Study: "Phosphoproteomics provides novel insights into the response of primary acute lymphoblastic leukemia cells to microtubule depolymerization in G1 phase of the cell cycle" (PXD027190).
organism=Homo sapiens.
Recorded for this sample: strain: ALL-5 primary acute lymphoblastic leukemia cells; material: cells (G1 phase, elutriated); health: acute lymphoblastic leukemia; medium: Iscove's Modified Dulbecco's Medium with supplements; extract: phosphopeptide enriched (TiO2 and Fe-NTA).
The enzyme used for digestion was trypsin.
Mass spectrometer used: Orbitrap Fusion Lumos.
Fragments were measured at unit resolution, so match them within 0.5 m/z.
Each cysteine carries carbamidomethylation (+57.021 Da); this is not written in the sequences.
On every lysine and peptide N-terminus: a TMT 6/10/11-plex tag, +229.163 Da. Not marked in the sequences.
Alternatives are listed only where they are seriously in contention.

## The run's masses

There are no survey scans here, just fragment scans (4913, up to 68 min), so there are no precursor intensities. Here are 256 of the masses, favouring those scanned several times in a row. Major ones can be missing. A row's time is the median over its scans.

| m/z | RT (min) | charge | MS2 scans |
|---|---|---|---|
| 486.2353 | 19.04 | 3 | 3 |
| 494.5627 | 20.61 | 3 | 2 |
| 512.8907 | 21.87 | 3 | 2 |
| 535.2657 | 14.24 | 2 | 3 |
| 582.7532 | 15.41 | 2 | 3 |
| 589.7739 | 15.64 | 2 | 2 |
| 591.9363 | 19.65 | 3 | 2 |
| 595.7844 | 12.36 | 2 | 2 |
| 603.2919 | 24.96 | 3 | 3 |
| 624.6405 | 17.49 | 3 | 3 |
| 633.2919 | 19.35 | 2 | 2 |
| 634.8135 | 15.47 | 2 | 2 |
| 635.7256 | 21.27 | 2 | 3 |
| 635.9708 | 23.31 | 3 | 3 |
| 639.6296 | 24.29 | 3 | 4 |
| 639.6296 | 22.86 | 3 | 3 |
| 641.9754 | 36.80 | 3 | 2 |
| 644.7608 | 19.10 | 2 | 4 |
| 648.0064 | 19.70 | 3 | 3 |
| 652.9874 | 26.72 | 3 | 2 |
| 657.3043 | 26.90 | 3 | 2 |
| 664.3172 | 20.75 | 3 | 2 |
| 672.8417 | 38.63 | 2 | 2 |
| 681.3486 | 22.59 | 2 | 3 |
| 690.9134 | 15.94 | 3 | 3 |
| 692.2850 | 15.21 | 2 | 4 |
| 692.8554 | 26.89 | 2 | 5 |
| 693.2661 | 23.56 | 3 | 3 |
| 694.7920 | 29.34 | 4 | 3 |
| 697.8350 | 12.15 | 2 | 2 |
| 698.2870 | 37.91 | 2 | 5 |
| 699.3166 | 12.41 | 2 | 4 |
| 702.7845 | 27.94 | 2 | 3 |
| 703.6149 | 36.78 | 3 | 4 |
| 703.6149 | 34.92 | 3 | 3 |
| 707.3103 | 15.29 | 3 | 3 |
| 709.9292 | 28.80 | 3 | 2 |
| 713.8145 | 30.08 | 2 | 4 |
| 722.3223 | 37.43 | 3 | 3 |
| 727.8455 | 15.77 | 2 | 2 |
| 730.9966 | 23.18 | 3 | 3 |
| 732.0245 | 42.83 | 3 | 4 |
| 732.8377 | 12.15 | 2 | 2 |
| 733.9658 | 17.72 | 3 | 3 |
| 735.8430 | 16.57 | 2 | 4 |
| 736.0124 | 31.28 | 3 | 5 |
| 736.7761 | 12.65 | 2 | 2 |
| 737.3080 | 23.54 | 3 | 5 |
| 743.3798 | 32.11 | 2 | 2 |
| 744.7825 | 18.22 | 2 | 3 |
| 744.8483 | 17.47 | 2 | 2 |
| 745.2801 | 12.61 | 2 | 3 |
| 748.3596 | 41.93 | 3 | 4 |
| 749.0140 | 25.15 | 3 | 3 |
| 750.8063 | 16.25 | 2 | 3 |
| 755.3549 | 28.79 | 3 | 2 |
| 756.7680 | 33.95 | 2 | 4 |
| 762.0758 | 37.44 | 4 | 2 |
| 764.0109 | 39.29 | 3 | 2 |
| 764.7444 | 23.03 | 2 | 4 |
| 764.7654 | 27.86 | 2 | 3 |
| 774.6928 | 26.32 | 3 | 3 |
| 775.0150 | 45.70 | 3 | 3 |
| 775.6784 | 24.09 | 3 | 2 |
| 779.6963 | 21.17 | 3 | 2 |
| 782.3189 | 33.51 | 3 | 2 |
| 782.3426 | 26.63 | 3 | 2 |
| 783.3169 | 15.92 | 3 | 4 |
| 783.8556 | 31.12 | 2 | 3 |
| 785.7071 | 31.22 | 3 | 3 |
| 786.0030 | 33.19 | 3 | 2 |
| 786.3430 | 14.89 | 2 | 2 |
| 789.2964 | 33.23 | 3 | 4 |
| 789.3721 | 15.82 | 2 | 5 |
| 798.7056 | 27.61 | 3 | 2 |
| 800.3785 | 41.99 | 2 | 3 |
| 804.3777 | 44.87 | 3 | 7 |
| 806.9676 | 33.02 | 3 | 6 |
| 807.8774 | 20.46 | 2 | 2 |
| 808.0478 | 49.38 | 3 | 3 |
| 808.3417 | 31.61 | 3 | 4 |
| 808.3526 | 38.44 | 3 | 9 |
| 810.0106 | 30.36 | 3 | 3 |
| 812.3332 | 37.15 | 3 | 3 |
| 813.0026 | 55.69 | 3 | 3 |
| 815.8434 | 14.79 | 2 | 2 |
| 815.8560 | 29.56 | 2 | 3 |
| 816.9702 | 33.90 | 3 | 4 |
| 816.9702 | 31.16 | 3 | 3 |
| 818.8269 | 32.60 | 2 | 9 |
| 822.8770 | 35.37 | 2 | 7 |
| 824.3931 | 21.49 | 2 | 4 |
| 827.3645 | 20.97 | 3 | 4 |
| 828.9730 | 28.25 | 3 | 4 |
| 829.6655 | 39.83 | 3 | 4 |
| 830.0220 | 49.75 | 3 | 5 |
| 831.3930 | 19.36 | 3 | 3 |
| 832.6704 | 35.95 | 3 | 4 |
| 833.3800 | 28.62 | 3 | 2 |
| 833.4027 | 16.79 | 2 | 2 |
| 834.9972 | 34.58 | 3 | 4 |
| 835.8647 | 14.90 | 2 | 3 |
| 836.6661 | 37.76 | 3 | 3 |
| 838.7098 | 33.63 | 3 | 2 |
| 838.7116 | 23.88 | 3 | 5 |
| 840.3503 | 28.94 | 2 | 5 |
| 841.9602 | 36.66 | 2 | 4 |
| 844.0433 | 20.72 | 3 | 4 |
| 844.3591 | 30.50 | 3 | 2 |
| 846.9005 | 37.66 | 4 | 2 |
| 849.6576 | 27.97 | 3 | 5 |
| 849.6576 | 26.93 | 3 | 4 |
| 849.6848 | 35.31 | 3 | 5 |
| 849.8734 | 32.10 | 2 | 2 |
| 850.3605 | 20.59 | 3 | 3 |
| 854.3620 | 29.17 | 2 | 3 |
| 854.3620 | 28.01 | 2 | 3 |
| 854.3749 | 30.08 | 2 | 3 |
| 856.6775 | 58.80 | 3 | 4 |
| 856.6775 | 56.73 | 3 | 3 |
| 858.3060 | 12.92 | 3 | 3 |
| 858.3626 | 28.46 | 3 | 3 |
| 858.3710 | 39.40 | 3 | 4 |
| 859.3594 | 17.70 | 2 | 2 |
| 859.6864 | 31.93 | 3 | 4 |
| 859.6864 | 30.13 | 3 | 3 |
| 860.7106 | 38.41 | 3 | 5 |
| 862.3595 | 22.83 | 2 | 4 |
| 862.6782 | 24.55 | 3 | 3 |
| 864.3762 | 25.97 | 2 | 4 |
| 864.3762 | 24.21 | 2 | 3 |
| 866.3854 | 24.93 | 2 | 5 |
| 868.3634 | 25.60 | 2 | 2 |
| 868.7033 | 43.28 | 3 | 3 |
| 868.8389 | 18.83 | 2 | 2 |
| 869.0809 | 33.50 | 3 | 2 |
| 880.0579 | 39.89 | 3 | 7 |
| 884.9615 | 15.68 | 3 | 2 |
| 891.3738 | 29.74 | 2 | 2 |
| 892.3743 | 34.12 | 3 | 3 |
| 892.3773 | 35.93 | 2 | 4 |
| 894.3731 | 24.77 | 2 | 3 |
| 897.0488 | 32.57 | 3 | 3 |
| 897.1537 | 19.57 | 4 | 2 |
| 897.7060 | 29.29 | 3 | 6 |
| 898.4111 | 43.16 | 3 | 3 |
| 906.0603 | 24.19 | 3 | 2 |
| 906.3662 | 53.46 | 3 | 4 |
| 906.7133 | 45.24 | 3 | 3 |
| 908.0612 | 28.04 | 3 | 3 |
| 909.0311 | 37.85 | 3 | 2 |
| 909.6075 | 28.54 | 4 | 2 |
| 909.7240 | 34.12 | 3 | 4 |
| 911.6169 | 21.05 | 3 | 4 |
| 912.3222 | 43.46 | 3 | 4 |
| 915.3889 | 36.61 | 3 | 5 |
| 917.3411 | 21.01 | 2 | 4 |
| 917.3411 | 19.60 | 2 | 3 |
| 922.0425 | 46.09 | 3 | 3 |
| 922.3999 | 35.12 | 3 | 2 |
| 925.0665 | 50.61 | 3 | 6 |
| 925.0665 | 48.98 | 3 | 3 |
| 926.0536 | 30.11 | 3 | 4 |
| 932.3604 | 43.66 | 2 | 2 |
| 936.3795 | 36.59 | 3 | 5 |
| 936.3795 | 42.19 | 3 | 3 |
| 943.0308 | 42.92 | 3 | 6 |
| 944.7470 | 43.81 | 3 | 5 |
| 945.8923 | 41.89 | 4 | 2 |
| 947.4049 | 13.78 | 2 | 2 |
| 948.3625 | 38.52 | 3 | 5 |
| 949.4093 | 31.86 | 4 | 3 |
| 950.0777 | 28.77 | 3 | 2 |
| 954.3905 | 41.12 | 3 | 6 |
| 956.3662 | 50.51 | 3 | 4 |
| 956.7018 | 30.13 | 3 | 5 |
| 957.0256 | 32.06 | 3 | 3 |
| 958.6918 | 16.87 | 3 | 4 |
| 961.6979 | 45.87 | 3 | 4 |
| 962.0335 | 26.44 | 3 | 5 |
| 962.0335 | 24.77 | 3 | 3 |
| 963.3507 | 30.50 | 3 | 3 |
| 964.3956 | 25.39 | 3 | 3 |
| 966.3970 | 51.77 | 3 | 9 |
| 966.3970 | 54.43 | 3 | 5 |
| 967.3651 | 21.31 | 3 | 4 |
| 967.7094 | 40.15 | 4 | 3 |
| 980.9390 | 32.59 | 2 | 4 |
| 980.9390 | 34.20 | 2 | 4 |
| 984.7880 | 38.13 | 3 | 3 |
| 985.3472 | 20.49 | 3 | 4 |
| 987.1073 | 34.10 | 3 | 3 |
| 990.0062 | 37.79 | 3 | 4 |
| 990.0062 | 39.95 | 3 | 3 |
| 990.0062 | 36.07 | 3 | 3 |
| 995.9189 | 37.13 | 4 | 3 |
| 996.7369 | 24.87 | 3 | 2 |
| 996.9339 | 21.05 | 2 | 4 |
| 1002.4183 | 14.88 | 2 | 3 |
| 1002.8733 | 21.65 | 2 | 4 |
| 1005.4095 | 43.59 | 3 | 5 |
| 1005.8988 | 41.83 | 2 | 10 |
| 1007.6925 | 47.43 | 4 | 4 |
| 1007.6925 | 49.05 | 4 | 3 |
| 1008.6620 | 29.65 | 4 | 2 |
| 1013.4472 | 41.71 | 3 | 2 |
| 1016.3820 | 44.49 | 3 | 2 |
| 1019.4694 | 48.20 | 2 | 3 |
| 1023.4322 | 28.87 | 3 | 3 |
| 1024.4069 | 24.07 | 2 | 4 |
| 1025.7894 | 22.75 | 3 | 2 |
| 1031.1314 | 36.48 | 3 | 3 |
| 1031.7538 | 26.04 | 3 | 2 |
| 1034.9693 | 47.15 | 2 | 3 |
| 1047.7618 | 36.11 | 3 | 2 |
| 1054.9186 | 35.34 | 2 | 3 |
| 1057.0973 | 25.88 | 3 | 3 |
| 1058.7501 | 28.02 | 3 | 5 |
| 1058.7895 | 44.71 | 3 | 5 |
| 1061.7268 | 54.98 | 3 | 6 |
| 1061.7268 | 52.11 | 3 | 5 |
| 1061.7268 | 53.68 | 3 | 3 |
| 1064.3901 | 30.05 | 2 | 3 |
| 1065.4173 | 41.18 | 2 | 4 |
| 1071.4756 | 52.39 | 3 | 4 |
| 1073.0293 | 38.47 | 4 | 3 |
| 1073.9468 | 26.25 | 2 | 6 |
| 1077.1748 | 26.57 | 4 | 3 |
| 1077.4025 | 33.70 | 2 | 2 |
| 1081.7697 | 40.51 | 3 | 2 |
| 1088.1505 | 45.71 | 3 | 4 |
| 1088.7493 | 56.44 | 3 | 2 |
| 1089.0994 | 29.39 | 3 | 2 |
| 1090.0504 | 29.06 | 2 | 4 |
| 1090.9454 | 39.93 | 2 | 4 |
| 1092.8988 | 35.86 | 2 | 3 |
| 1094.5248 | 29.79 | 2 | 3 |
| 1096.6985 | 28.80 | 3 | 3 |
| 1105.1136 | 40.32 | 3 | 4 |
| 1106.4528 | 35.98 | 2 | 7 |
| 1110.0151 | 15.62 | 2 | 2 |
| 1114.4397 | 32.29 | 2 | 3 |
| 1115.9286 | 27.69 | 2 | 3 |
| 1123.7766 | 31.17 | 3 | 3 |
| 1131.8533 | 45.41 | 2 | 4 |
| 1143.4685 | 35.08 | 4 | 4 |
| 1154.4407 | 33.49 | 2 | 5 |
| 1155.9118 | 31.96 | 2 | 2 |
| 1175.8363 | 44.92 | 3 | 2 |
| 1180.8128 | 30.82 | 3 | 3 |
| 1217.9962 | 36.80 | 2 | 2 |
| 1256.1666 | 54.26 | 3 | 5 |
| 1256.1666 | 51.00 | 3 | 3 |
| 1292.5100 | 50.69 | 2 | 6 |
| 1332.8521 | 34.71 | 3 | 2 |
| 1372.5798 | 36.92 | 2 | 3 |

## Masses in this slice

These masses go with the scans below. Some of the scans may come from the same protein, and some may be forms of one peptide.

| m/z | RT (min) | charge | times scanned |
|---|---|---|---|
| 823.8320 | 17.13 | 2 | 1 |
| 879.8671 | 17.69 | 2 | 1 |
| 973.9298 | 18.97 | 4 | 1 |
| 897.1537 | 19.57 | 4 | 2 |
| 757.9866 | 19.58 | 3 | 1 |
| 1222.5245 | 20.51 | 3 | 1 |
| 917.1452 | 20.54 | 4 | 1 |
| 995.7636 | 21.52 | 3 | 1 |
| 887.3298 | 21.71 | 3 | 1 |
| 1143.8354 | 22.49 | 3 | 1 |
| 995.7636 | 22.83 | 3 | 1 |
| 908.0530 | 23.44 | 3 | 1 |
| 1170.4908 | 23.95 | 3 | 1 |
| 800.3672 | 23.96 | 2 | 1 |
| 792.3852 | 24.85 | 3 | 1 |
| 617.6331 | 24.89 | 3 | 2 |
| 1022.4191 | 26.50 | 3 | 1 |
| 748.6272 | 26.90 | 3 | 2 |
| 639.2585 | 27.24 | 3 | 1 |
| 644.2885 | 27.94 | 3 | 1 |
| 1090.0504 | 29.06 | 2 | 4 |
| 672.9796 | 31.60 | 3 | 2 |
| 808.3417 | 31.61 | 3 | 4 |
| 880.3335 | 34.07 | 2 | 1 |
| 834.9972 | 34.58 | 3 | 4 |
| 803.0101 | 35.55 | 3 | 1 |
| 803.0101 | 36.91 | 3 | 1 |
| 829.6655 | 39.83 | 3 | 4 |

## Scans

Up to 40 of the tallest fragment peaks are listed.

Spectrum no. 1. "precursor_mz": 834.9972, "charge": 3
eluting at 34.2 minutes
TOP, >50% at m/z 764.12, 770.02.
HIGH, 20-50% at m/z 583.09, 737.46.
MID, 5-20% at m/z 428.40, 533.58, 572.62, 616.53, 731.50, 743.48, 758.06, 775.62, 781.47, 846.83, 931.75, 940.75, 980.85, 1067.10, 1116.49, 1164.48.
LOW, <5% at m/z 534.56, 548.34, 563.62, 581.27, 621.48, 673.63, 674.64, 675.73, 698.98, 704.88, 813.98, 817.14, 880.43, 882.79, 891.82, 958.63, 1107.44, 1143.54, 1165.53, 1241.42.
Match: AM(ox)VS(ph)PFHS(ph)PPS(ph)TPSS(ph)PGVR
Match confidence: 40%
Alternative assignments: AM(ox)VS(ph)PFHS(ph)PPST(ph)PSS(ph)PGVR [30%]; AM(ox)VS(ph)PFHS(ph)PPS(ph)T(ph)PSSPGVR [10%]; AM(ox)VS(ph)PFHS(ph)PPS(ph)TPS(ph)SPGVR [5%]
Localization is not certain.
Annotated peaks (first sequence): 764.12: y(13)-H2O++, 583.09: b(8)-H3PO4++, 428.40: y(4), 1164.48: b(8)-H3PO4, 1165.53: b(8)-H3PO4 isotope, 813.98: b(12)-H3PO4++, 704.88: y(12)++, 1241.42: y(11), 1143.54: y(11)-H3PO4, 621.48: y(11)++, 958.63: b(6), 880.43: y(8), 548.34: b(7)++

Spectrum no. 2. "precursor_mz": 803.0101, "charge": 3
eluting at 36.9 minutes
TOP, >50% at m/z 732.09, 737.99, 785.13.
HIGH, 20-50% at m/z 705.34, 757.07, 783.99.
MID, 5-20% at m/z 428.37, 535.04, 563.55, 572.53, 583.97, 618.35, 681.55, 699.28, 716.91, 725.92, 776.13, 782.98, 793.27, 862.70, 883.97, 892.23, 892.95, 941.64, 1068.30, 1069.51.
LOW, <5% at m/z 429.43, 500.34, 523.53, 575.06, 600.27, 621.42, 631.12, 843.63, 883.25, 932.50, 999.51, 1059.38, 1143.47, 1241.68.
Match: AMVSPFHS(ph)PPST(ph)PSS(ph)PGVR
Match confidence: 30%
Alternative assignments: AMVSPFHS(ph)PPS(ph)T(ph)PSSPGVR [30%]; AMVSPFHS(ph)PPS(ph)TPSS(ph)PGVR [10%]; AMVSPFHS(ph)PPSTPS(ph)S(ph)PGVR [10%]; something else [20%]
Localization is not certain.
Annotated peaks (first sequence): 428.37: y(4), 535.04: b(8)-H3PO4++, 1068.30: b(18)-H3PO4++, 572.53: y(11)-H3PO4++ or y(10)++, 941.64: b(15)-H3PO4++, 862.70: b(6), 618.35: b(4), 621.42: y(11)++, 500.34: b(7)++, 1143.47: y(11)-H3PO4, 1241.68: y(11), 429.43: y(4) isotope, 999.51: b(7)

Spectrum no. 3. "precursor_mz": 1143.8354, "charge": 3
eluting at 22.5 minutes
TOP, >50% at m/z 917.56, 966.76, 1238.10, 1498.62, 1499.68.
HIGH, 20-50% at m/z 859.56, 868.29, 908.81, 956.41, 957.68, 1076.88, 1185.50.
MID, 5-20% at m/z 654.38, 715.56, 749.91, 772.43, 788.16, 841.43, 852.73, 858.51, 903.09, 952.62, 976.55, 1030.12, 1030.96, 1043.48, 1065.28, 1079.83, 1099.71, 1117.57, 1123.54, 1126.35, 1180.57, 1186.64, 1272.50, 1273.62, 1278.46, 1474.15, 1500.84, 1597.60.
Match: S(ph)SEEVDGQHPAQEEVPESPQTSGPEAENR
Match confidence: 50%
Alternative assignments: SS(ph)EEVDGQHPAQEEVPESPQTSGPEAENR [45%]
Localization is not certain.
Annotated peaks (first sequence): 966.76: b(15)++, 1498.62: y(14), 1499.68: y(14) isotope, 956.41: b(6), 868.29: b(14)-H3PO4++, 1076.88: y(20)++, 859.56: y(8), 957.68: b(15)-H2O++, 1185.50: y(11), 1079.83: b(17)++, 858.51: b(6)-H3PO4, 1272.50: y(12), 1278.46: b(9), 1180.57: b(9)-H3PO4, 772.43: y(7), 1273.62: y(12) isotope, 852.73: b(13)++, 841.43: b(5), 1597.60: y(15), 715.56: y(6), 1043.48: b(8)-H3PO4, 749.91: y(14)++, 788.16: b(12)++

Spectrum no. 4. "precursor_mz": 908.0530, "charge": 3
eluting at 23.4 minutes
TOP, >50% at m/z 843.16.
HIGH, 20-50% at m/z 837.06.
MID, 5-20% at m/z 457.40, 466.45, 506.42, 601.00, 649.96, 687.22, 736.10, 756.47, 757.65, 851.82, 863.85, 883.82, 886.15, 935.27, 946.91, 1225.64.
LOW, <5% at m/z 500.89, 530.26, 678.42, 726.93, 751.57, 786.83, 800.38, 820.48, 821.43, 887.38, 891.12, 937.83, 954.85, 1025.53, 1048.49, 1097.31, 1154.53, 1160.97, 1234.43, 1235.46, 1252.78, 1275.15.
Match: TLRES(ph)DSAEGDEAES(ph)PEQQVR
Match confidence: 55%
Alternative assignments: TLRESDS(ph)AEGDEAES(ph)PEQQVR [20%]; T(ph)LRESDSAEGDEAES(ph)PEQQVR [20%]
Localization is not certain.
Annotated peaks (first sequence): 756.47: y(6), 935.27: b(15)-H3PO4++, 736.10: b(11)++, 851.82: b(14)-H3PO4++, 687.22: b(11)-H3PO4++, 649.96: b(9)++, 601.00: b(9)-H3PO4++, 457.40: b(6)-H3PO4++, 506.42: b(6)++, 757.65: y(6) isotope, 1225.64: b(20)-H3PO4++, 751.57: b(12)-H3PO4++, 800.38: b(12)++, 678.42: b(10)++, 530.26: y(4), 500.89: b(7)-H3PO4++, 1154.53: y(10)-H3PO4, 786.83: b(13)-H3PO4++, 1025.53: y(9)-H3PO4, 1160.97: b(18)++

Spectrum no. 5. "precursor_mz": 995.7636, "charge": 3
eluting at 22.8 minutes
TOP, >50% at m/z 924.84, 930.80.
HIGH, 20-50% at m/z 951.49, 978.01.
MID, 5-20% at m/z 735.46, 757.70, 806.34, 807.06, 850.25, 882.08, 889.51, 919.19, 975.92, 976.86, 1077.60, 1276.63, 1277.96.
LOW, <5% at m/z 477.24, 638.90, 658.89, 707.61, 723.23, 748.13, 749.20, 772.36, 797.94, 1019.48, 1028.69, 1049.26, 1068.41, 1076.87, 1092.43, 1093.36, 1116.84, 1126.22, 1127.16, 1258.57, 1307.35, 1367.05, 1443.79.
Match: NSSQQDNS(ph)SRES(ph)PSLEDEETK
Match confidence: 45%
Alternative assignments: NSSQQDNSS(ph)RES(ph)PSLEDEETK [35%]; something else [20%]
Localization is not certain.
Annotated peaks (first sequence): 889.51: b(6), 806.34: b(12)-H3PO4++, 850.25: y(5), 1276.63: y(9), 735.46: y(4), 1277.96: y(19)++, 723.23: b(11)-H3PO4++, 748.13: y(17)-H3PO4+++, 638.90: y(9)++, 1092.43: y(7), 1126.22: b(17)++, 1019.48: b(16)-H3PO4++, 1076.87: b(17)-H3PO4++, 1068.41: b(16)++, 477.24: y(2), 1093.36: y(7) isotope

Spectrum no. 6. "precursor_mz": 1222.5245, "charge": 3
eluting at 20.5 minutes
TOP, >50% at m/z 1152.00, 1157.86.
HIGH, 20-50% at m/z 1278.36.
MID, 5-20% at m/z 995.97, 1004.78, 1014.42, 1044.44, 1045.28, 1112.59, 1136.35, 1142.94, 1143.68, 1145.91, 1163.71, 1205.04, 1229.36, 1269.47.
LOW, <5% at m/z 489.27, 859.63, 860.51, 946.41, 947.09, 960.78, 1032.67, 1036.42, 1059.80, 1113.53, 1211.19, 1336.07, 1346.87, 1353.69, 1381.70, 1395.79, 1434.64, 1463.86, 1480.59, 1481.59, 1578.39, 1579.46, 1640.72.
Match: RS(ph)SEEVDGQHPAQEEVPES(ph)PQTSGPEAENR
Match confidence: 40%
Alternative assignments: RSS(ph)EEVDGQHPAQEEVPES(ph)PQTSGPEAENR [40%]; something else [20%]
Localization is not certain.
Annotated peaks (first sequence): 1157.86: b(18)++, 1112.59: b(7), 995.97: b(16)-H3PO4++, 1014.42: b(7)-H3PO4, 1136.35: y(21)-H3PO4++, 1481.59: y(13), 1113.53: b(7) isotope, 946.41: b(15)-H3PO4++, 1353.69: b(21)++, 1480.59: y(14)-H3PO4, 1434.64: b(10), 489.27: y(4)

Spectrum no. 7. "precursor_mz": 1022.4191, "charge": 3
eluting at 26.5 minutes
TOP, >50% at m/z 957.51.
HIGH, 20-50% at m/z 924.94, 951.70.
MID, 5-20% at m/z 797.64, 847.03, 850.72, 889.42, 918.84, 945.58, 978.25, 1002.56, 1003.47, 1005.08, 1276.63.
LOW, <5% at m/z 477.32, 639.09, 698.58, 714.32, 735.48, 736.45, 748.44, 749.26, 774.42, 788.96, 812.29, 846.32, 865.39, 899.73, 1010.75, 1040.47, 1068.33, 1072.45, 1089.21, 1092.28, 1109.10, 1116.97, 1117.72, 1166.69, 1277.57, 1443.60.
Match: NSSQQDNS(ph)S(ph)RES(ph)PSLEDEETK
Match confidence: 95%
Annotated peaks: 978.25: b(14)-H2O++, 1003.47: b(7), 1276.63: y(9), 889.42: b(6), 735.48: y(4), 846.32: b(12)-H3PO4++, 1277.57: y(9) isotope, 812.29: b(11)++, 865.39: y(12)++, 1089.21: y(15)++, 736.45: y(4) isotope, 1072.45: b(8)-H3PO4, 1116.97: b(17)-H3PO4++, 774.42: b(5), 1443.60: y(10), 477.32: y(2)

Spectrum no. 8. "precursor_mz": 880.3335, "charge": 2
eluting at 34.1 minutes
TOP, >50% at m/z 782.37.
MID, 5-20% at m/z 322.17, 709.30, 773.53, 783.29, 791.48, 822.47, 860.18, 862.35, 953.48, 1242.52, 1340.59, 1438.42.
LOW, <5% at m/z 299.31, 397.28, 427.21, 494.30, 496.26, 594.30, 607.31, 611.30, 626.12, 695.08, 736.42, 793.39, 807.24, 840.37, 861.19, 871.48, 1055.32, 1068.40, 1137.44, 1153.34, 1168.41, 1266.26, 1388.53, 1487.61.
Match: S(ph)QS(ph)DCGELGDFR
Match confidence: 99%
Annotated peaks: 322.17: y(2), 1340.59: b(10)-H3PO4, 953.48: y(8), 709.30: b(4)-H3PO4, 1438.42: b(10), 607.31: y(5), 807.24: b(4), 1068.40: y(9), 494.30: y(4), 793.39: y(7), 871.48: prec-H2O++, 594.30: b(3)-H3PO4, 1055.32: b(7)-H3PO4, 1168.41: b(8)-H3PO4, 1153.34: b(7), 427.21: b(2)-H3PO4, 1137.44: y(10)-H3PO4, 1487.61: b(11)-H3PO4

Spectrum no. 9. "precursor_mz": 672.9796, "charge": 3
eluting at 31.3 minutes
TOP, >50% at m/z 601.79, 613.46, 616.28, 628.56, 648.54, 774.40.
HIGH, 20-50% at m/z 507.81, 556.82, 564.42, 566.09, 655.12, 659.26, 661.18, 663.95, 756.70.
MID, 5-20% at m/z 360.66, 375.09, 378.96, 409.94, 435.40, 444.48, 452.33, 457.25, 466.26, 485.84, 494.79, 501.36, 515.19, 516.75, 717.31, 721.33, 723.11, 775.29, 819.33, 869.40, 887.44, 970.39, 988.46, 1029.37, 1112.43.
Match: ASS(ph)PS(ph)PLTIGTPESQR
Match confidence: 60%
Alternative assignments: AS(ph)SPS(ph)PLTIGTPESQR [20%]; AS(ph)S(ph)PSPLTIGTPESQR [10%]
Localization is not certain.
Annotated peaks (first sequence): 613.46: b(9)-H2O++, 774.40: y(7), 601.79: b(10)-H3PO4++, 616.28: y(5), 556.82: b(8)-H2O++, 566.09: b(8)++, 887.44: y(8), 721.33: b(5)-H3PO4, 444.48: y(8)++, 516.75: b(8)-H3PO4++, 869.40: y(8)-H2O, 1112.43: b(8)-H2O, 1029.37: b(7), 485.84: y(9)-H2O++, 717.31: y(6), 775.29: y(7) isotope, 501.36: y(4)-H2O, 494.79: y(9)++, 457.25: b(3)-H3PO4, 988.46: y(9), 970.39: y(9)-H2O, 819.33: b(5)

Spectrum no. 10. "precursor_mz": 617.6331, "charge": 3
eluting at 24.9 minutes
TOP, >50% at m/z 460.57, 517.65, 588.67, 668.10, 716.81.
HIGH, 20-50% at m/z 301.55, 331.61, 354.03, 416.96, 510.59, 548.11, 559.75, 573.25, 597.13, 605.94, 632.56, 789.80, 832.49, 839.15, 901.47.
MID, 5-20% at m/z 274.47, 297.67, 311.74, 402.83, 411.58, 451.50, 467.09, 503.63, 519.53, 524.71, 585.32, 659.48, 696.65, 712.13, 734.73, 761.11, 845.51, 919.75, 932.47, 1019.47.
Match: APGS(ph)PLSSEGAAGEGVR
Match confidence: 99%
Annotated peaks: 517.65: y(5), 716.81: y(8), 668.10: b(12)++, 460.57: y(4), 588.67: y(6), 632.56: b(11)++, 839.15: b(16)++, 832.49: b(6), 510.59: y(11)++, 559.75: b(9)-H2O++, 597.13: b(10)++, 789.80: b(15)++, 548.11: b(10)-H3PO4++, 331.61: y(3), 301.55: b(1), 524.71: b(4)-H3PO4, 761.11: b(14)++, 467.09: y(10)++, 696.65: b(13)++, 519.53: b(9)-H3PO4++, 585.32: prec-H3PO4+++, 274.47: y(2), 734.73: b(6)-H3PO4, 712.13: b(14)-H3PO4++, 919.75: b(7)

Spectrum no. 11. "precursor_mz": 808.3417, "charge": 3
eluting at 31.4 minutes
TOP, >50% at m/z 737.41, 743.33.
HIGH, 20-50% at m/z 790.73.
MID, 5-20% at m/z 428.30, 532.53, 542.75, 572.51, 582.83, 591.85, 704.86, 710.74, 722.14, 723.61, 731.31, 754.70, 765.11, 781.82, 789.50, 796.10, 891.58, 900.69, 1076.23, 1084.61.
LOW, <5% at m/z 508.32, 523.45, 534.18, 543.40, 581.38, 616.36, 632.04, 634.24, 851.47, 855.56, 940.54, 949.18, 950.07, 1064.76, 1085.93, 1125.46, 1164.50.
Match: unassigned

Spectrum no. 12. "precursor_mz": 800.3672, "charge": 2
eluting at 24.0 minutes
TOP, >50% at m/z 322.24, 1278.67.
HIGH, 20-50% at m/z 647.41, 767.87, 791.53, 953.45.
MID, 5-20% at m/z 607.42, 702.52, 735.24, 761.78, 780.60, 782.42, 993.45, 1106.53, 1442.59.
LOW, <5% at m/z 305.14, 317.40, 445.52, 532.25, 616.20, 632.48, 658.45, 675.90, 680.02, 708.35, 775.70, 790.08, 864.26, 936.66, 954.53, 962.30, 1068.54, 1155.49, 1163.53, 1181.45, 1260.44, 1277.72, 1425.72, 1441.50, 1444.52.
Compared with scan 8, the neutral mass is about 159.93 Da lighter. The peaks in common include scan 8's y(2), y(5), y(8) and y(9). Shifted by that mass: that scan's b(4) to 647.41, b(7) to 993.45, b(10) to 1278.67.
Match: SQSDCGELGDFR
Match confidence: 99%
Annotated peaks: 1278.67: b(10), 322.24: y(2), 647.41: b(4), 953.45: y(8), 791.53: prec-H2O++, 993.45: b(7), 607.42: y(5), 1106.53: b(8), 305.14: y(2)-NH3, 1155.49: y(10), 1260.44: b(10)-H2O, 1163.53: b(9), 532.25: b(3), 1425.72: b(11), 317.40: b(1), 1068.54: y(9), 954.53: y(8) isotope

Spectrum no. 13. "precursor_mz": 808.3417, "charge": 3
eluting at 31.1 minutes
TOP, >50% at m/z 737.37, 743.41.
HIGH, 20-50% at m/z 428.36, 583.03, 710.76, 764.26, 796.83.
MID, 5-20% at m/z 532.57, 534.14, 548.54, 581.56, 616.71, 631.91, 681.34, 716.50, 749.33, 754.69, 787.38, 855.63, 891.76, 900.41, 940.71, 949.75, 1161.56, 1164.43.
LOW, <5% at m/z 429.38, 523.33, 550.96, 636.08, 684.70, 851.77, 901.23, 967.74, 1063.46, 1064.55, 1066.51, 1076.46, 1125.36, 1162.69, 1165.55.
Match: AM(ox)VS(ph)PFHS(ph)PPSTPSS(ph)PGVR
Match confidence: 55%
Alternative assignments: AM(ox)VS(ph)PFHS(ph)PPST(ph)PSSPGVR [15%]; AM(ox)VS(ph)PFHS(ph)PPSTPS(ph)SPGVR [10%]; something else [20%]
Localization is not certain.
Annotated peaks (first sequence): 583.03: b(8)-H3PO4++, 428.36: y(4), 581.56: y(11)++, 1164.43: b(8)-H3PO4, 855.63: y(15)++, 1161.56: y(11), 949.75: b(15)-H3PO4++, 548.54: b(7)++, 681.34: y(7)-H3PO4, 1165.55: b(8)-H3PO4 isotope, 1162.69: y(11) isotope, 1066.51: b(17)-H2O++, 1064.55: y(10), 429.38: y(4) isotope, 1063.46: y(11)-H3PO4

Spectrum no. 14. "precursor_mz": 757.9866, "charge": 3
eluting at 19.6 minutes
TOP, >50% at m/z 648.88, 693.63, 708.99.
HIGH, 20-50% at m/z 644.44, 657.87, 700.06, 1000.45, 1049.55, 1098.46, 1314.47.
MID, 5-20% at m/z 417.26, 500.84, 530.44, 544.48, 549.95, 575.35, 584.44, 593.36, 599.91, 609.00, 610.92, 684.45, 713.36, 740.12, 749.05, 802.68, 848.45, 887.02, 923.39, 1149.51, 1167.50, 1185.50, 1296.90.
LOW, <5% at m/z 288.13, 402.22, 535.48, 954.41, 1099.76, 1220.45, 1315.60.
Match: ESDSAEGDEAES(ph)PEQQVR
Match confidence: 90%
Annotated peaks: 1049.55: b(17)++, 684.45: y(11)++, 923.39: y(7), 610.92: b(10)++, 530.44: y(4), 848.45: b(6), 1149.51: b(9), 575.35: b(9)++, 887.02: b(15)-H3PO4++, 402.22: y(3), 954.41: y(8)-H3PO4, 1220.45: b(10)

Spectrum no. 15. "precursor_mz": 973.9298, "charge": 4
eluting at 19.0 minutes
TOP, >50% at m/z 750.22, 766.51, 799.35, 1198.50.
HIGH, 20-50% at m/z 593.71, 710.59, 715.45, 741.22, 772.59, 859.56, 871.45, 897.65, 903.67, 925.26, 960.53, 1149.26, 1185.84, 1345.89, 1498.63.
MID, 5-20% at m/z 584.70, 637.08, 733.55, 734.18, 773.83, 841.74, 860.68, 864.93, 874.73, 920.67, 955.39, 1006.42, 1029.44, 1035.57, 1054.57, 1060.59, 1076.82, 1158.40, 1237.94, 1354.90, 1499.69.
Match: ARRS(ph)S(ph)EEVDGQHPAQEEVPESPQTSGPEAENR
Match confidence: 85%
Alternative assignments: something else [15%]
Annotated peaks: 1198.50: b(18)++ or y(31)+++, 799.35: b(18)+++ or y(15)++, 750.22: y(14)++, 772.59: y(7), 1185.84: y(11), 1345.89: b(21)-H2O++, 593.71: y(11)++, 1498.63: y(14), 859.56: y(8), 960.53: y(9), 710.59: b(9)++, 715.45: y(6), 874.73: b(20)+++, 1060.59: b(26)+++, 1499.69: y(14) isotope, 1237.94: y(23)++ or b(19)-H2O++, 637.08: y(12)++, 1354.90: b(21)++, 955.39: b(14)++, 1076.82: y(20)++, 860.68: y(8) isotope

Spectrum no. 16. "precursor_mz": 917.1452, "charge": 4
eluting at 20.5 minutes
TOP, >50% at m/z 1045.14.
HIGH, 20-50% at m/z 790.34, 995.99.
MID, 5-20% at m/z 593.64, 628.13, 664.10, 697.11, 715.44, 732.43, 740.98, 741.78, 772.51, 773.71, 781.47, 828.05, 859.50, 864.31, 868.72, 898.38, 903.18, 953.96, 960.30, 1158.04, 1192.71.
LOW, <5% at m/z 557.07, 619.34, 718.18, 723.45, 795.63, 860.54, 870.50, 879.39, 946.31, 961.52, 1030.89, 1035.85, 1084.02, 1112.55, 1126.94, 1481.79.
Match: RSS(ph)EEVDGQHPAQEEVPES(ph)PQTSGPEAENR
Match confidence: 40%
Alternative assignments: RS(ph)SEEVDGQHPAQEEVPES(ph)PQTSGPEAENR [40%]; something else [20%]
Localization is not certain.
Annotated peaks (first sequence): 741.78: y(13)++, 772.51: y(7), 859.50: y(8), 664.10: b(15)+++ or b(16)-H3PO4+++, 740.98: y(14)-H3PO4++, 960.30: y(9) or y(17)-NH3++, 898.38: b(5), 628.13: y(12)-H3PO4++, 593.64: y(11)++, 715.44: y(6), 860.54: y(8) isotope, 946.31: b(15)-H3PO4++, 557.07: b(7)++, 1112.55: b(7), 1481.79: y(13)

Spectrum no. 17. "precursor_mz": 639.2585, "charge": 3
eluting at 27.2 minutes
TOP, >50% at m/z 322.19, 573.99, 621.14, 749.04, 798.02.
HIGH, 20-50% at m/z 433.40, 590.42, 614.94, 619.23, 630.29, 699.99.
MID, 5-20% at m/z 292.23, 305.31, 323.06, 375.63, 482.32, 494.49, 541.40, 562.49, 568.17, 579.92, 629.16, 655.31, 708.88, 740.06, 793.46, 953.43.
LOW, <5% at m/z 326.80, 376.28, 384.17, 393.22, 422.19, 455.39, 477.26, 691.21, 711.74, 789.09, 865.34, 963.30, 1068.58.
Against scan 8, the neutral mass is about 156.10 Da heavier. Shared peaks include that scan's y(2), y(4), y(7), y(8) and y(9). Moved by the same mass: scan 8's b(4) to 963.30 (b(5) here).
Match: RS(ph)QS(ph)DCGELGDFR
Match confidence: 99%
Annotated peaks: 749.04: b(11)-H3PO4++, 322.19: y(2), 798.02: b(11)++, 590.42: b(7)++ or y(5)-NH3, 433.40: b(5)-H3PO4++, 655.31: b(8)++, 953.43: y(8), 482.32: b(5)++, 562.49: b(6)++, 494.49: y(4), 292.23: b(3)-H3PO4++, 793.46: y(7), 375.63: b(4)-H3PO4++, 305.31: y(2)-NH3, 691.21: b(10)-H3PO4++, 455.39: b(2)-H3PO4, 711.74: b(9)++, 963.30: b(5), 865.34: b(5)-H3PO4, 1068.58: y(9)

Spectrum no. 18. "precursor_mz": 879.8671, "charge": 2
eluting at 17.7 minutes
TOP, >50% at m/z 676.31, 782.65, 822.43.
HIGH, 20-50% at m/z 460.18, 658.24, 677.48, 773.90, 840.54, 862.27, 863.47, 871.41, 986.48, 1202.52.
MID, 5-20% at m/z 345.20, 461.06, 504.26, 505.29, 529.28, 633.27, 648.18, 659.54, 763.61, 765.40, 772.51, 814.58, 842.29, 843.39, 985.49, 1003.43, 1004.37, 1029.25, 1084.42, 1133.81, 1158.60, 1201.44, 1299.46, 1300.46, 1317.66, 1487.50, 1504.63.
Match: DDSEPS(ph)GEETVER
Match confidence: 95%
Annotated peaks: 676.31: b(4), 460.18: b(2), 986.48: y(8), 677.48: b(4) isotope, 658.24: b(4)-H2O, 461.06: b(2) isotope, 985.49: y(9)-H3PO4, 842.29: b(6)-H3PO4, 633.27: y(5), 1201.44: y(11)-H3PO4, 529.28: b(3)-H2O, 504.26: y(4), 345.20: b(1), 648.18: a(4), 1299.46: y(11)

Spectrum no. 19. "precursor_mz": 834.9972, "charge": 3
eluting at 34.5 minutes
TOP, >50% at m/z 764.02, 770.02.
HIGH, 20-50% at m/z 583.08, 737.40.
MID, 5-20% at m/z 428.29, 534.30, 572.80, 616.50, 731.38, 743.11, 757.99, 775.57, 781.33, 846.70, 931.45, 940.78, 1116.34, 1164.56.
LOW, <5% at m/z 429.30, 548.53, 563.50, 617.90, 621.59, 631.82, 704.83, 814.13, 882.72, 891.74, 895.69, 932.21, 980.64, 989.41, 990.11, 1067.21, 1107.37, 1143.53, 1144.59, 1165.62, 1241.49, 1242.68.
Match: AM(ox)VS(ph)PFHS(ph)PPST(ph)PSS(ph)PGVR
Match confidence: 45%
Alternative assignments: AM(ox)VS(ph)PFHS(ph)PPS(ph)TPSS(ph)PGVR [15%]; AM(ox)VS(ph)PFHS(ph)PPST(ph)PS(ph)SPGVR [5%]; AM(ox)VS(ph)PFHS(ph)PPSTPS(ph)S(ph)PGVR [5%]; something else [30%]
Localization is not certain.
Annotated peaks (first sequence): 583.08: b(8)-H3PO4++, 428.29: y(4), 616.50: b(4)-H3PO4, 572.80: y(10)++, 1164.56: b(8)-H3PO4, 1116.34: b(18)-H3PO4++, 1165.62: b(8)-H3PO4 isotope, 814.13: b(12)-H3PO4++, 621.59: y(11)++, 429.30: y(4) isotope, 1241.49: y(11), 895.69: y(15)++, 1143.53: y(11)-H3PO4, 704.83: y(12)++, 1242.68: y(11) isotope, 989.41: b(15)-H3PO4++

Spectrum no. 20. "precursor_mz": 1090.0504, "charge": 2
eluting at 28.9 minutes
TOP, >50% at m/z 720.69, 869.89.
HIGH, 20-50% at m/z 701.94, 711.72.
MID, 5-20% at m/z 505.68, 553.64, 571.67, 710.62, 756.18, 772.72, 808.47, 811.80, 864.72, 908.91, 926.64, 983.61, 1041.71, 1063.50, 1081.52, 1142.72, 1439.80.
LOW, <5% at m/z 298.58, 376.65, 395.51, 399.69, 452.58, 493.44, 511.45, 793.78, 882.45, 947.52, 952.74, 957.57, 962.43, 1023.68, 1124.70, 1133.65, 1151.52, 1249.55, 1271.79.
Match: unknown

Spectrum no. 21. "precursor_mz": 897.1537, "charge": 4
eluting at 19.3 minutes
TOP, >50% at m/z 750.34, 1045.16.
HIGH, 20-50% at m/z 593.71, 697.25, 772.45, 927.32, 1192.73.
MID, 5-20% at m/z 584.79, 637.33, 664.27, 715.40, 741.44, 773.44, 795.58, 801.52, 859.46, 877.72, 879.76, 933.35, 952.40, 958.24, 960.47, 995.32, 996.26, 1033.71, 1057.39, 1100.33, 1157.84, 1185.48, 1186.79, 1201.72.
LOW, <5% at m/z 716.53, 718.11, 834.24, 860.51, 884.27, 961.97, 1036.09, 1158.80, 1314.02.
Relative to scan 15, this peptide measures about 307.10 Da lighter. Shared peaks include scan 15's y(6), y(7), y(8) and y(9).
Match: RSSEEVDGQHPAQEEVPES(ph)PQTSGPEAENR
Match confidence: 50%
Alternative assignments: something else [50%]
Annotated peaks: 772.45: y(7), 859.46: y(8), 801.52: b(5)-NH3 or b(19)+++, 715.40: y(6), 773.44: y(7) isotope, 637.33: b(15)+++, 960.47: y(9), 716.53: y(6) isotope, 860.51: y(8) isotope, 1314.02: b(21)++

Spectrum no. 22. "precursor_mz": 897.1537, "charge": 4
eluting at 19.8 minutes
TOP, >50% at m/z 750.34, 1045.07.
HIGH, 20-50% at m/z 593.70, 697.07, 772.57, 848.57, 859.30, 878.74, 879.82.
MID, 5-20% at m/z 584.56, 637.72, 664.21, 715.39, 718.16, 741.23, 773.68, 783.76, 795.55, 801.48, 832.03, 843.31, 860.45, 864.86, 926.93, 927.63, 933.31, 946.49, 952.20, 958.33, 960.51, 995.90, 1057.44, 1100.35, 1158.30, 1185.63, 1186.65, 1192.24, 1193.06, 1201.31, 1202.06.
Compared with scan 15, the neutral mass is about 307.10 Da lighter. Recurring here: that scan's y(6), y(7), y(8), y(9), y(11) and y(11)++. Moved by the same mass, divided by the ion's charge: scan 15's b(21)++ to 1201.31 (b(19)++ here).
Match: RSSEEVDGQHPAQEEVPES(ph)PQTSGPEAENR
Match confidence: 50%
Alternative assignments: something else [50%]
Annotated peaks: 593.70: y(11)++, 772.57: y(7), 859.30: y(8), 1192.24: b(19)-H2O++, 801.48: b(5)-NH3 or b(19)+++, 1201.31: b(19)++, 715.39: y(6), 1185.63: y(11), 860.45: y(8) isotope, 773.68: y(7) isotope, 960.51: y(9), 1186.65: y(11) isotope

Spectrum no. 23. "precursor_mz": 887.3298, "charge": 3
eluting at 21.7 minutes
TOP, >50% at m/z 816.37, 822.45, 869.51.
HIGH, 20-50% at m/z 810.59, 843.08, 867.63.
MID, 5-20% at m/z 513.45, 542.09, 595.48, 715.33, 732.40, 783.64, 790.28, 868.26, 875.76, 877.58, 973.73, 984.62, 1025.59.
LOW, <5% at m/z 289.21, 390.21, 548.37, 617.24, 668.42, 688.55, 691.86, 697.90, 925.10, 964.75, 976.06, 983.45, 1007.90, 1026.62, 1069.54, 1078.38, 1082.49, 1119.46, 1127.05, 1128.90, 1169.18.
Match: HLDGEEDGSS(ph)DQS(ph)QAS(ph)GTTGGR
Match confidence: 55%
Alternative assignments: HLDGEEDGS(ph)SDQS(ph)QAS(ph)GTTGGR [35%]; something else [10%]
Localization is not certain.
Annotated peaks (first sequence): 816.37: y(9)-H3PO4, 867.63: y(16)-NH3++, 875.76: y(16)++, 595.48: b(3), 1025.59: b(7), 984.62: y(19)-H3PO4++, 715.33: y(7), 513.45: b(7)++, 688.55: y(8)-H3PO4, 390.21: y(4), 1082.49: b(8), 1007.90: b(16)-H3PO4++, 1127.05: b(18)-H2O++, 548.37: y(6), 1026.62: b(7) isotope, 617.24: y(7)-H3PO4, 289.21: y(3), 983.45: y(10)-H3PO4

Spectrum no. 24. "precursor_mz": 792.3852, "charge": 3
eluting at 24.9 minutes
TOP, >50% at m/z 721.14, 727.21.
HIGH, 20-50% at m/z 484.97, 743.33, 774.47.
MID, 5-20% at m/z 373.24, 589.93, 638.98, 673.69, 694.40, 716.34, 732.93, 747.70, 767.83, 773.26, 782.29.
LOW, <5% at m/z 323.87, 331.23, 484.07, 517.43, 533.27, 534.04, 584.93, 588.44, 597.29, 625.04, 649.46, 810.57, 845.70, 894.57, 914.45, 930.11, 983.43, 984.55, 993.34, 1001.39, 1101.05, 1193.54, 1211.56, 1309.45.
Match: SKAPGS(ph)PLSS(ph)EGAAGEGVR
Match confidence: 45%
Alternative assignments: SKAPGS(ph)PLS(ph)SEGAAGEGVR [40%]; S(ph)KAPGSPLSS(ph)EGAAGEGVR [5%]
Localization is not certain.
Annotated peaks (first sequence): 484.97: b(6)-H3PO4++, 638.98: b(8)++, 716.34: y(8), 589.93: b(8)-H3PO4++, 373.24: b(3)++, 1211.56: y(13)-H3PO4, 1001.39: y(11)-H3PO4, 1309.45: y(13), 845.70: b(13)-H3PO4++, 1101.05: b(18)++, 588.44: y(6), 894.57: b(13)++, 331.23: y(3), 533.27: b(7)-H3PO4++, 914.45: y(10)-H3PO4

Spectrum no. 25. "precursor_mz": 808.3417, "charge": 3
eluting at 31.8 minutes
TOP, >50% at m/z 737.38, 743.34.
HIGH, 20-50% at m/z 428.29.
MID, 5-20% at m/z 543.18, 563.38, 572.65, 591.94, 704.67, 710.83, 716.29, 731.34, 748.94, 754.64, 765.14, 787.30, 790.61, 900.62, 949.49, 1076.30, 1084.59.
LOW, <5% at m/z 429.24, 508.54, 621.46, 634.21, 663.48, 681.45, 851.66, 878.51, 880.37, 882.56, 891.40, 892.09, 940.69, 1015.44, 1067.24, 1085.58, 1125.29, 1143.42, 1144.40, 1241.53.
Match: AM(ox)VSPFHS(ph)PPS(ph)TPSS(ph)PGVR
Match confidence: 40%
Alternative assignments: AM(ox)VSPFHS(ph)PPST(ph)PSS(ph)PGVR [35%]; AM(ox)VSPFHS(ph)PPS(ph)T(ph)PSSPGVR [5%]; AM(ox)VSPFHS(ph)PPS(ph)TPS(ph)SPGVR [5%]
Localization is not certain.
Annotated peaks (first sequence): 428.29: y(4), 543.18: b(8)-H3PO4++, 731.34: b(5), 572.65: y(10)++ or y(11)-H3PO4++, 704.67: y(12)++, 1084.59: b(8)-H3PO4, 1076.30: b(18)-H3PO4++, 681.45: y(7)-H3PO4, 621.46: y(11)++, 1241.53: y(11), 1085.58: b(8)-H3PO4 isotope, 1125.29: b(18)++, 508.54: b(7)++, 429.24: y(4) isotope, 878.51: b(6), 1143.42: y(11)-H3PO4, 634.21: b(4), 880.37: y(8), 1015.44: b(7)

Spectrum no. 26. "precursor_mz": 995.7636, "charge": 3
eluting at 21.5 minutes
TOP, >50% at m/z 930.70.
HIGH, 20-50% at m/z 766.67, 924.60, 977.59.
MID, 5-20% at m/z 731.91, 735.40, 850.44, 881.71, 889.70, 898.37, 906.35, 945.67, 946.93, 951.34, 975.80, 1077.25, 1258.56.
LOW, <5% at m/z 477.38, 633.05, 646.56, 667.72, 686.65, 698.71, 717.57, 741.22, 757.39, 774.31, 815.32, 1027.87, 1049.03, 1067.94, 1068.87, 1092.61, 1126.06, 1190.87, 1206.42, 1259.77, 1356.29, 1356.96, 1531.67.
Relative to scan 7, the neutral mass is about 79.97 Da lighter. The peaks in common include scan 7's b(6) and y(4). Shifted by that mass, divided by the ion's charge: scan 7's y(15)++ to 1049.03.
Match: NSSQQDNSSRES(ph)PS(ph)LEDEETK
Match confidence: 85%
Alternative assignments: NSSQQDNS(ph)SRESPS(ph)LEDEETK [5%]; NSSQQDNSS(ph)RESPS(ph)LEDEETK [5%]
Localization is not certain.
Annotated peaks (first sequence): 766.67: b(12)-H3PO4++, 889.70: b(6), 1258.56: y(9)-H3PO4, 735.40: y(4), 1077.25: b(17)-H3PO4++, 898.37: b(14)-H3PO4++, 731.91: b(11)++, 881.71: y(20)+++, 850.44: y(5), 757.39: b(5)-NH3, 633.05: y(13)+++, 1092.61: y(7), 1356.96: y(9), 667.72: b(10)++, 1049.03: y(15)++, 1126.06: b(17)++, 717.57: y(4)-H2O, 1531.67: b(12)-H3PO4

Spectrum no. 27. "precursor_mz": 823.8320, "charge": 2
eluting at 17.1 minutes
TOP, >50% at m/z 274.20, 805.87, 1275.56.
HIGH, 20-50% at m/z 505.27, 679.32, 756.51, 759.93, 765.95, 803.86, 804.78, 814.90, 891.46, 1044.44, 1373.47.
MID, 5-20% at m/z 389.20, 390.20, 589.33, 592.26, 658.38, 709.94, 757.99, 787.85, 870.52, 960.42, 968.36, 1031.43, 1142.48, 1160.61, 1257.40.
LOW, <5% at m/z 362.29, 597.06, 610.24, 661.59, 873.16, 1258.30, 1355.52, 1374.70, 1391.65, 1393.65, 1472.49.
Match: CDSSPDS(ph)AEDVR
Match confidence: 99%
Annotated peaks: 1275.56: b(10)-H3PO4, 274.20: y(2), 505.27: b(2), 756.51: y(6), 814.90: prec-H2O++, 1044.44: y(10)-H3PO4, 891.46: b(6), 679.32: b(4), 1373.47: b(10), 658.38: y(6)-H3PO4, 960.42: b(7)-H3PO4, 589.33: y(5), 1142.48: y(10), 870.52: y(8)-H3PO4, 1160.61: b(9)-H3PO4, 592.26: b(3), 968.36: y(8), 1031.43: b(8)-H3PO4, 389.20: y(3), 1257.40: y(11), 390.20: b(1), 1258.30: y(11) isotope, 1472.49: b(11), 362.29: a(1), 1355.52: b(10)-H2O

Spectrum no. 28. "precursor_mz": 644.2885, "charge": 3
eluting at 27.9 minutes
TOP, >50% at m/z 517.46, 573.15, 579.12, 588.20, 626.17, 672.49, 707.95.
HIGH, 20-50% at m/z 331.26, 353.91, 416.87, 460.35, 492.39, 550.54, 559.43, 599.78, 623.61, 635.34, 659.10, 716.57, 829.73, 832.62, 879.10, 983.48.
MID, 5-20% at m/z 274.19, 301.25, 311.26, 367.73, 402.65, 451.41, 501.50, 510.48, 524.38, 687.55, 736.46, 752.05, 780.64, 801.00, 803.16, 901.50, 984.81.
Relative to scan 10, this peptide measures about 79.97 Da heavier. Shared peaks include that scan's b(1), b(6), y(2), y(3), y(4), y(5), y(6) and y(8). Moved by the same mass, divided by the ion's charge: that scan's b(11)++ to 672.49, b(12)++ to 707.95, b(13)++ to 736.46, b(14)++ to 801.00, b(16)++ to 879.10.
Match: APGS(ph)PLSS(ph)EGAAGEGVR
Match confidence: 60%
Alternative assignments: APGS(ph)PLS(ph)SEGAAGEGVR [40%]
Localization is not certain.
Annotated peaks (first sequence): 517.46: y(5), 588.20: y(6), 672.49: b(11)++, 707.95: b(12)++, 716.57: y(8), 659.10: b(12)-H3PO4++ or y(7), 832.62: b(6), 623.61: b(11)-H3PO4++, 879.10: b(16)++, 460.35: y(4), 550.54: y(11)++, 559.43: b(9)-H3PO4++, 331.26: y(3), 829.73: b(15)++ or b(16)-H3PO4++, 301.25: b(1), 524.38: b(4)-H3PO4, 901.50: b(7)-H2O, 501.50: y(11)-H3PO4++, 801.00: b(14)++, 736.46: b(13)++, 752.05: b(14)-H3PO4++, 311.26: b(5)-H3PO4++, 687.55: b(13)-H3PO4++, 274.19: y(2), 367.73: b(6)-H3PO4++, 780.64: b(15)-H3PO4++

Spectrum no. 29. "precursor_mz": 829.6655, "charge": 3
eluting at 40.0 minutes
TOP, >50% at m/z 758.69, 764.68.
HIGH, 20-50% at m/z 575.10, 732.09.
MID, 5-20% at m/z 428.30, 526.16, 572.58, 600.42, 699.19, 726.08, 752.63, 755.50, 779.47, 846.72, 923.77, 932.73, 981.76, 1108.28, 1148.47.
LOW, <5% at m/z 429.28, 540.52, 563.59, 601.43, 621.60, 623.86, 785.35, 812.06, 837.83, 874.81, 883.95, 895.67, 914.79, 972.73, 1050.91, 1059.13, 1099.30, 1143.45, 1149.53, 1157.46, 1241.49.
Match: AMVS(ph)PFHS(ph)PPST(ph)PSS(ph)PGVR
Match confidence: 40%
Alternative assignments: AMVS(ph)PFHS(ph)PPS(ph)TPSS(ph)PGVR [30%]; AMVS(ph)PFHS(ph)PPS(ph)T(ph)PSSPGVR [15%]; AMVS(ph)PFHS(ph)PPST(ph)PS(ph)SPGVR [5%]
Localization is not certain.
Annotated peaks (first sequence): 764.68: b(11)++, 575.10: b(8)-H3PO4++, 428.30: y(4), 600.42: b(4)-H3PO4, 846.72: y(14)++ or y(15)-H3PO4++, 572.58: y(10)++ or y(11)-H3PO4++, 779.47: y(7), 1148.47: b(8)-H3PO4, 1108.28: b(18)-H3PO4++, 895.67: y(15)++, 1149.53: b(8)-H3PO4 isotope, 621.60: y(11)++, 429.28: y(4) isotope, 1143.45: y(11)-H3PO4, 1241.49: y(11), 601.43: b(4)-H3PO4 isotope

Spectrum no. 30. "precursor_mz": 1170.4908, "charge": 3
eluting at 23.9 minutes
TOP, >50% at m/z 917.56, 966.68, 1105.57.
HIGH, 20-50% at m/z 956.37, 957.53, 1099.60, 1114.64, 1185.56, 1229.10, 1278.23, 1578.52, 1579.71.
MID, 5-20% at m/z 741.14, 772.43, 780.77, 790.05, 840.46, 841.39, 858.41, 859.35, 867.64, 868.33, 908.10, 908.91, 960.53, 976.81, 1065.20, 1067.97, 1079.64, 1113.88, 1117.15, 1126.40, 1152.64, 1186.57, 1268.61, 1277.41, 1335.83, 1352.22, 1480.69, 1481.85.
Relative to scan 15, the neutral mass is about 383.24 Da lighter. Recurring here: that scan's y(7), y(8), y(9) and y(11).
Match: S(ph)SEEVDGQHPAQEEVPES(ph)PQTSGPEAENR
Match confidence: 55%
Alternative assignments: SS(ph)EEVDGQHPAQEEVPES(ph)PQTSGPEAENR [35%]
Localization is not certain.
Annotated peaks (first sequence): 966.68: b(15)++ or y(26)+++, 1578.52: y(14), 1185.56: y(11), 1579.71: y(14) isotope, 956.37: b(6), 957.53: b(6) isotope, 859.35: y(8), 1480.69: y(14)-H3PO4, 1113.88: b(18)-H3PO4++, 858.41: b(6)-H3PO4, 1079.64: b(17)++, 1067.97: y(19)++, 1186.57: y(11) isotope, 908.10: b(14)-H2O++, 960.53: y(9), 772.43: y(7), 841.39: b(5) or y(8)-H2O, 1268.61: y(23)-H2O++, 867.64: b(14)-H3PO4++, 790.05: y(14)++, 1335.83: y(25)-H3PO4++, 780.77: y(14)-H2O++

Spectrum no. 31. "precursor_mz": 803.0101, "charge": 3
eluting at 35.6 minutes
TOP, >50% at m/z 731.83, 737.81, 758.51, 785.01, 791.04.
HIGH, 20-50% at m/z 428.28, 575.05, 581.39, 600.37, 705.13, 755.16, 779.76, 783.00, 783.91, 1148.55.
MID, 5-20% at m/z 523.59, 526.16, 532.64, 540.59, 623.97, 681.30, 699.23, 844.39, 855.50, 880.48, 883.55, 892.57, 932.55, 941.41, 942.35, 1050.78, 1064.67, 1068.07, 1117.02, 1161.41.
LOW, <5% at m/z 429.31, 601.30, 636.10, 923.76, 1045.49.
Match: AMVS(ph)PFHS(ph)PPST(ph)PSSPGVR
Match confidence: 40%
Alternative assignments: AMVS(ph)PFHS(ph)PPSTPSS(ph)PGVR [35%]; AMVS(ph)PFHS(ph)PPS(ph)TPSSPGVR [10%]; AMVS(ph)PFHS(ph)PPSTPS(ph)SPGVR [5%]
Localization is not certain.
Annotated peaks (first sequence): 575.05: b(8)-H3PO4++, 428.28: y(4), 600.37: b(4)-H3PO4, 581.39: y(11)++, 755.16: b(11)-H2O++, 1148.55: b(8)-H3PO4, 699.23: y(7), 1161.41: y(11), 855.50: y(15)++, 941.41: b(15)-H3PO4++, 540.59: b(7)++, 1117.02: b(18)++, 681.30: y(7)-H2O, 880.48: y(8), 1068.07: b(18)-H3PO4++, 844.39: b(6)-H3PO4, 601.30: b(4)-H3PO4 isotope, 429.31: y(4) isotope

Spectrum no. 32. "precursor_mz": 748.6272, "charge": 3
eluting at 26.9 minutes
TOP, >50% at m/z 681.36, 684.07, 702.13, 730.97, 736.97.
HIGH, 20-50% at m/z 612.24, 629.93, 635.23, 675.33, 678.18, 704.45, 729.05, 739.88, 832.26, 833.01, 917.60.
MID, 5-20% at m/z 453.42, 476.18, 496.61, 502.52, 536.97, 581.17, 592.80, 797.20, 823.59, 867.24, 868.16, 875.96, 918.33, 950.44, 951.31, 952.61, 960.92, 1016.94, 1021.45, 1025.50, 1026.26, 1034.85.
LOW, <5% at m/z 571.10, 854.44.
Match: SGAM(ox)S(ph)PM(ox)SWNSDASTSEAS
Match confidence: 50%
Alternative assignments: something else [50%]
Annotated peaks: 629.93: b(9)-H2O++, 832.26: b(13)++, 917.60: b(15)-H2O++, 581.17: y(6), 823.59: b(13)-H2O++, 797.20: b(12)++, 1025.50: b(17)-H2O++, 476.18: y(5)-H2O, 1034.85: b(17)++, 875.96: b(14)++, 950.44: y(10)-H2O, 960.92: b(16)-H2O++, 854.44: y(9)

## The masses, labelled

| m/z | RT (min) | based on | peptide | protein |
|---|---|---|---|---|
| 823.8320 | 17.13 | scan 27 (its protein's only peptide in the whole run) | CDSSPDS(ph)AEDVR | AHSG (rests on one peptide) |
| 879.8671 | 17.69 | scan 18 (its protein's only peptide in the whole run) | DDSEPS(ph)GEETVER | IRAG2 (rests on one peptide) |
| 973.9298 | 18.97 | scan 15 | ARRS(ph)S(ph)EEVDGQHPAQEEVPESPQTSGPEAENR | RCSD1 |
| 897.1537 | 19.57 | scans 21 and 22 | RSSEEVDGQHPAQEEVPES(ph)PQTSGPEAENR (uncertain) | RCSD1, if the peptide is right |
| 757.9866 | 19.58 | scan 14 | ESDSAEGDEAES(ph)PEQQVR | DENND1A |
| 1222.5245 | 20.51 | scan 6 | RS(ph)SEEVDGQHPAQEEVPES(ph)PQTSGPEAENR (only a guess) | RCSD1, if the peptide is right |
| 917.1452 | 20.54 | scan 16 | RSS(ph)EEVDGQHPAQEEVPES(ph)PQTSGPEAENR (site uncertain) | RCSD1 |
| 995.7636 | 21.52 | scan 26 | NSSQQDNSSRES(ph)PS(ph)LEDEETK (site uncertain) | RSF1 |
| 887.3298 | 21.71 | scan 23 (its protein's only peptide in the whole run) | HLDGEEDGSS(ph)DQS(ph)QAS(ph)GTTGGR (site uncertain) | MAGED2 (rests on one peptide) |
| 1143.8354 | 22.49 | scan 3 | S(ph)SEEVDGQHPAQEEVPESPQTSGPEAENR (site uncertain) | RCSD1 |
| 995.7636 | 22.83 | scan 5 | NSSQQDNS(ph)SRES(ph)PSLEDEETK (only a guess) | RSF1, if the peptide is right |
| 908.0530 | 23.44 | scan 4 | TLRES(ph)DSAEGDEAES(ph)PEQQVR (site uncertain) | DENND1A |
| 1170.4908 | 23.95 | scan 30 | S(ph)SEEVDGQHPAQEEVPES(ph)PQTSGPEAENR (site uncertain) | RCSD1 |
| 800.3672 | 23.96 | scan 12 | SQSDCGELGDFR | RCSD1 |
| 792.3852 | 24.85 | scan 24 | SKAPGS(ph)PLSS(ph)EGAAGEGVR (site uncertain) | RCSD1 |
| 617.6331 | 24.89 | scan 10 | APGS(ph)PLSSEGAAGEGVR | RCSD1 |
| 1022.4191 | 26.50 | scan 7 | NSSQQDNS(ph)S(ph)RES(ph)PSLEDEETK | RSF1 |
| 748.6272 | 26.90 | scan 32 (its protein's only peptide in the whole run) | SGAM(ox)S(ph)PM(ox)SWNSDASTSEAS (uncertain) | FADD, if the peptide is right (rests on one peptide) |
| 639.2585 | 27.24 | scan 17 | RS(ph)QS(ph)DCGELGDFR | RCSD1 |
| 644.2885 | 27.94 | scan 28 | APGS(ph)PLSS(ph)EGAAGEGVR (site uncertain) | RCSD1 |
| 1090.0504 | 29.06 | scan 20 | not assigned | - |
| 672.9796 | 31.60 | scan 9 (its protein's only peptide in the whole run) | ASS(ph)PS(ph)PLTIGTPESQR (site uncertain) | DCP1A (rests on one peptide) |
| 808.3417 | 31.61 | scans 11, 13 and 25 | AM(ox)VS(ph)PFHS(ph)PPSTPSS(ph)PGVR (site uncertain) | RCSD1 |
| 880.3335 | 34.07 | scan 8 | S(ph)QS(ph)DCGELGDFR | RCSD1 |
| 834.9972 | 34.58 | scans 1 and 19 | AM(ox)VS(ph)PFHS(ph)PPST(ph)PSS(ph)PGVR (only a guess) | RCSD1, if the peptide is right |
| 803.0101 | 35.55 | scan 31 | AMVS(ph)PFHS(ph)PPST(ph)PSSPGVR (site uncertain) | RCSD1 |
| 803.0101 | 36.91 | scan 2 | AMVSPFHS(ph)PPST(ph)PSS(ph)PGVR (only a guess) | RCSD1, if the peptide is right |
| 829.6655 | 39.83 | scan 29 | AMVS(ph)PFHS(ph)PPST(ph)PSS(ph)PGVR (site uncertain) | RCSD1 |

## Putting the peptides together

- Scans 1, 3, 8, 10, 12, 13, 15, 16, 17, 24, 25, 28, 29, 30 and 31: 8 peptides of CapZ-interacting protein (RCSD1, Q6JBY9). These scans cover residues 113-131, 176-188, 211-229 and 264-295 of its 416 residues. Scans 2, 6, 19, 21 and 22 may belong here too.
- Scans 4 and 14: 2 peptides of DENN domain-containing protein 1A (DENND1A, Q8TEH3). These scans cover residues 532-552 of its 1009 residues.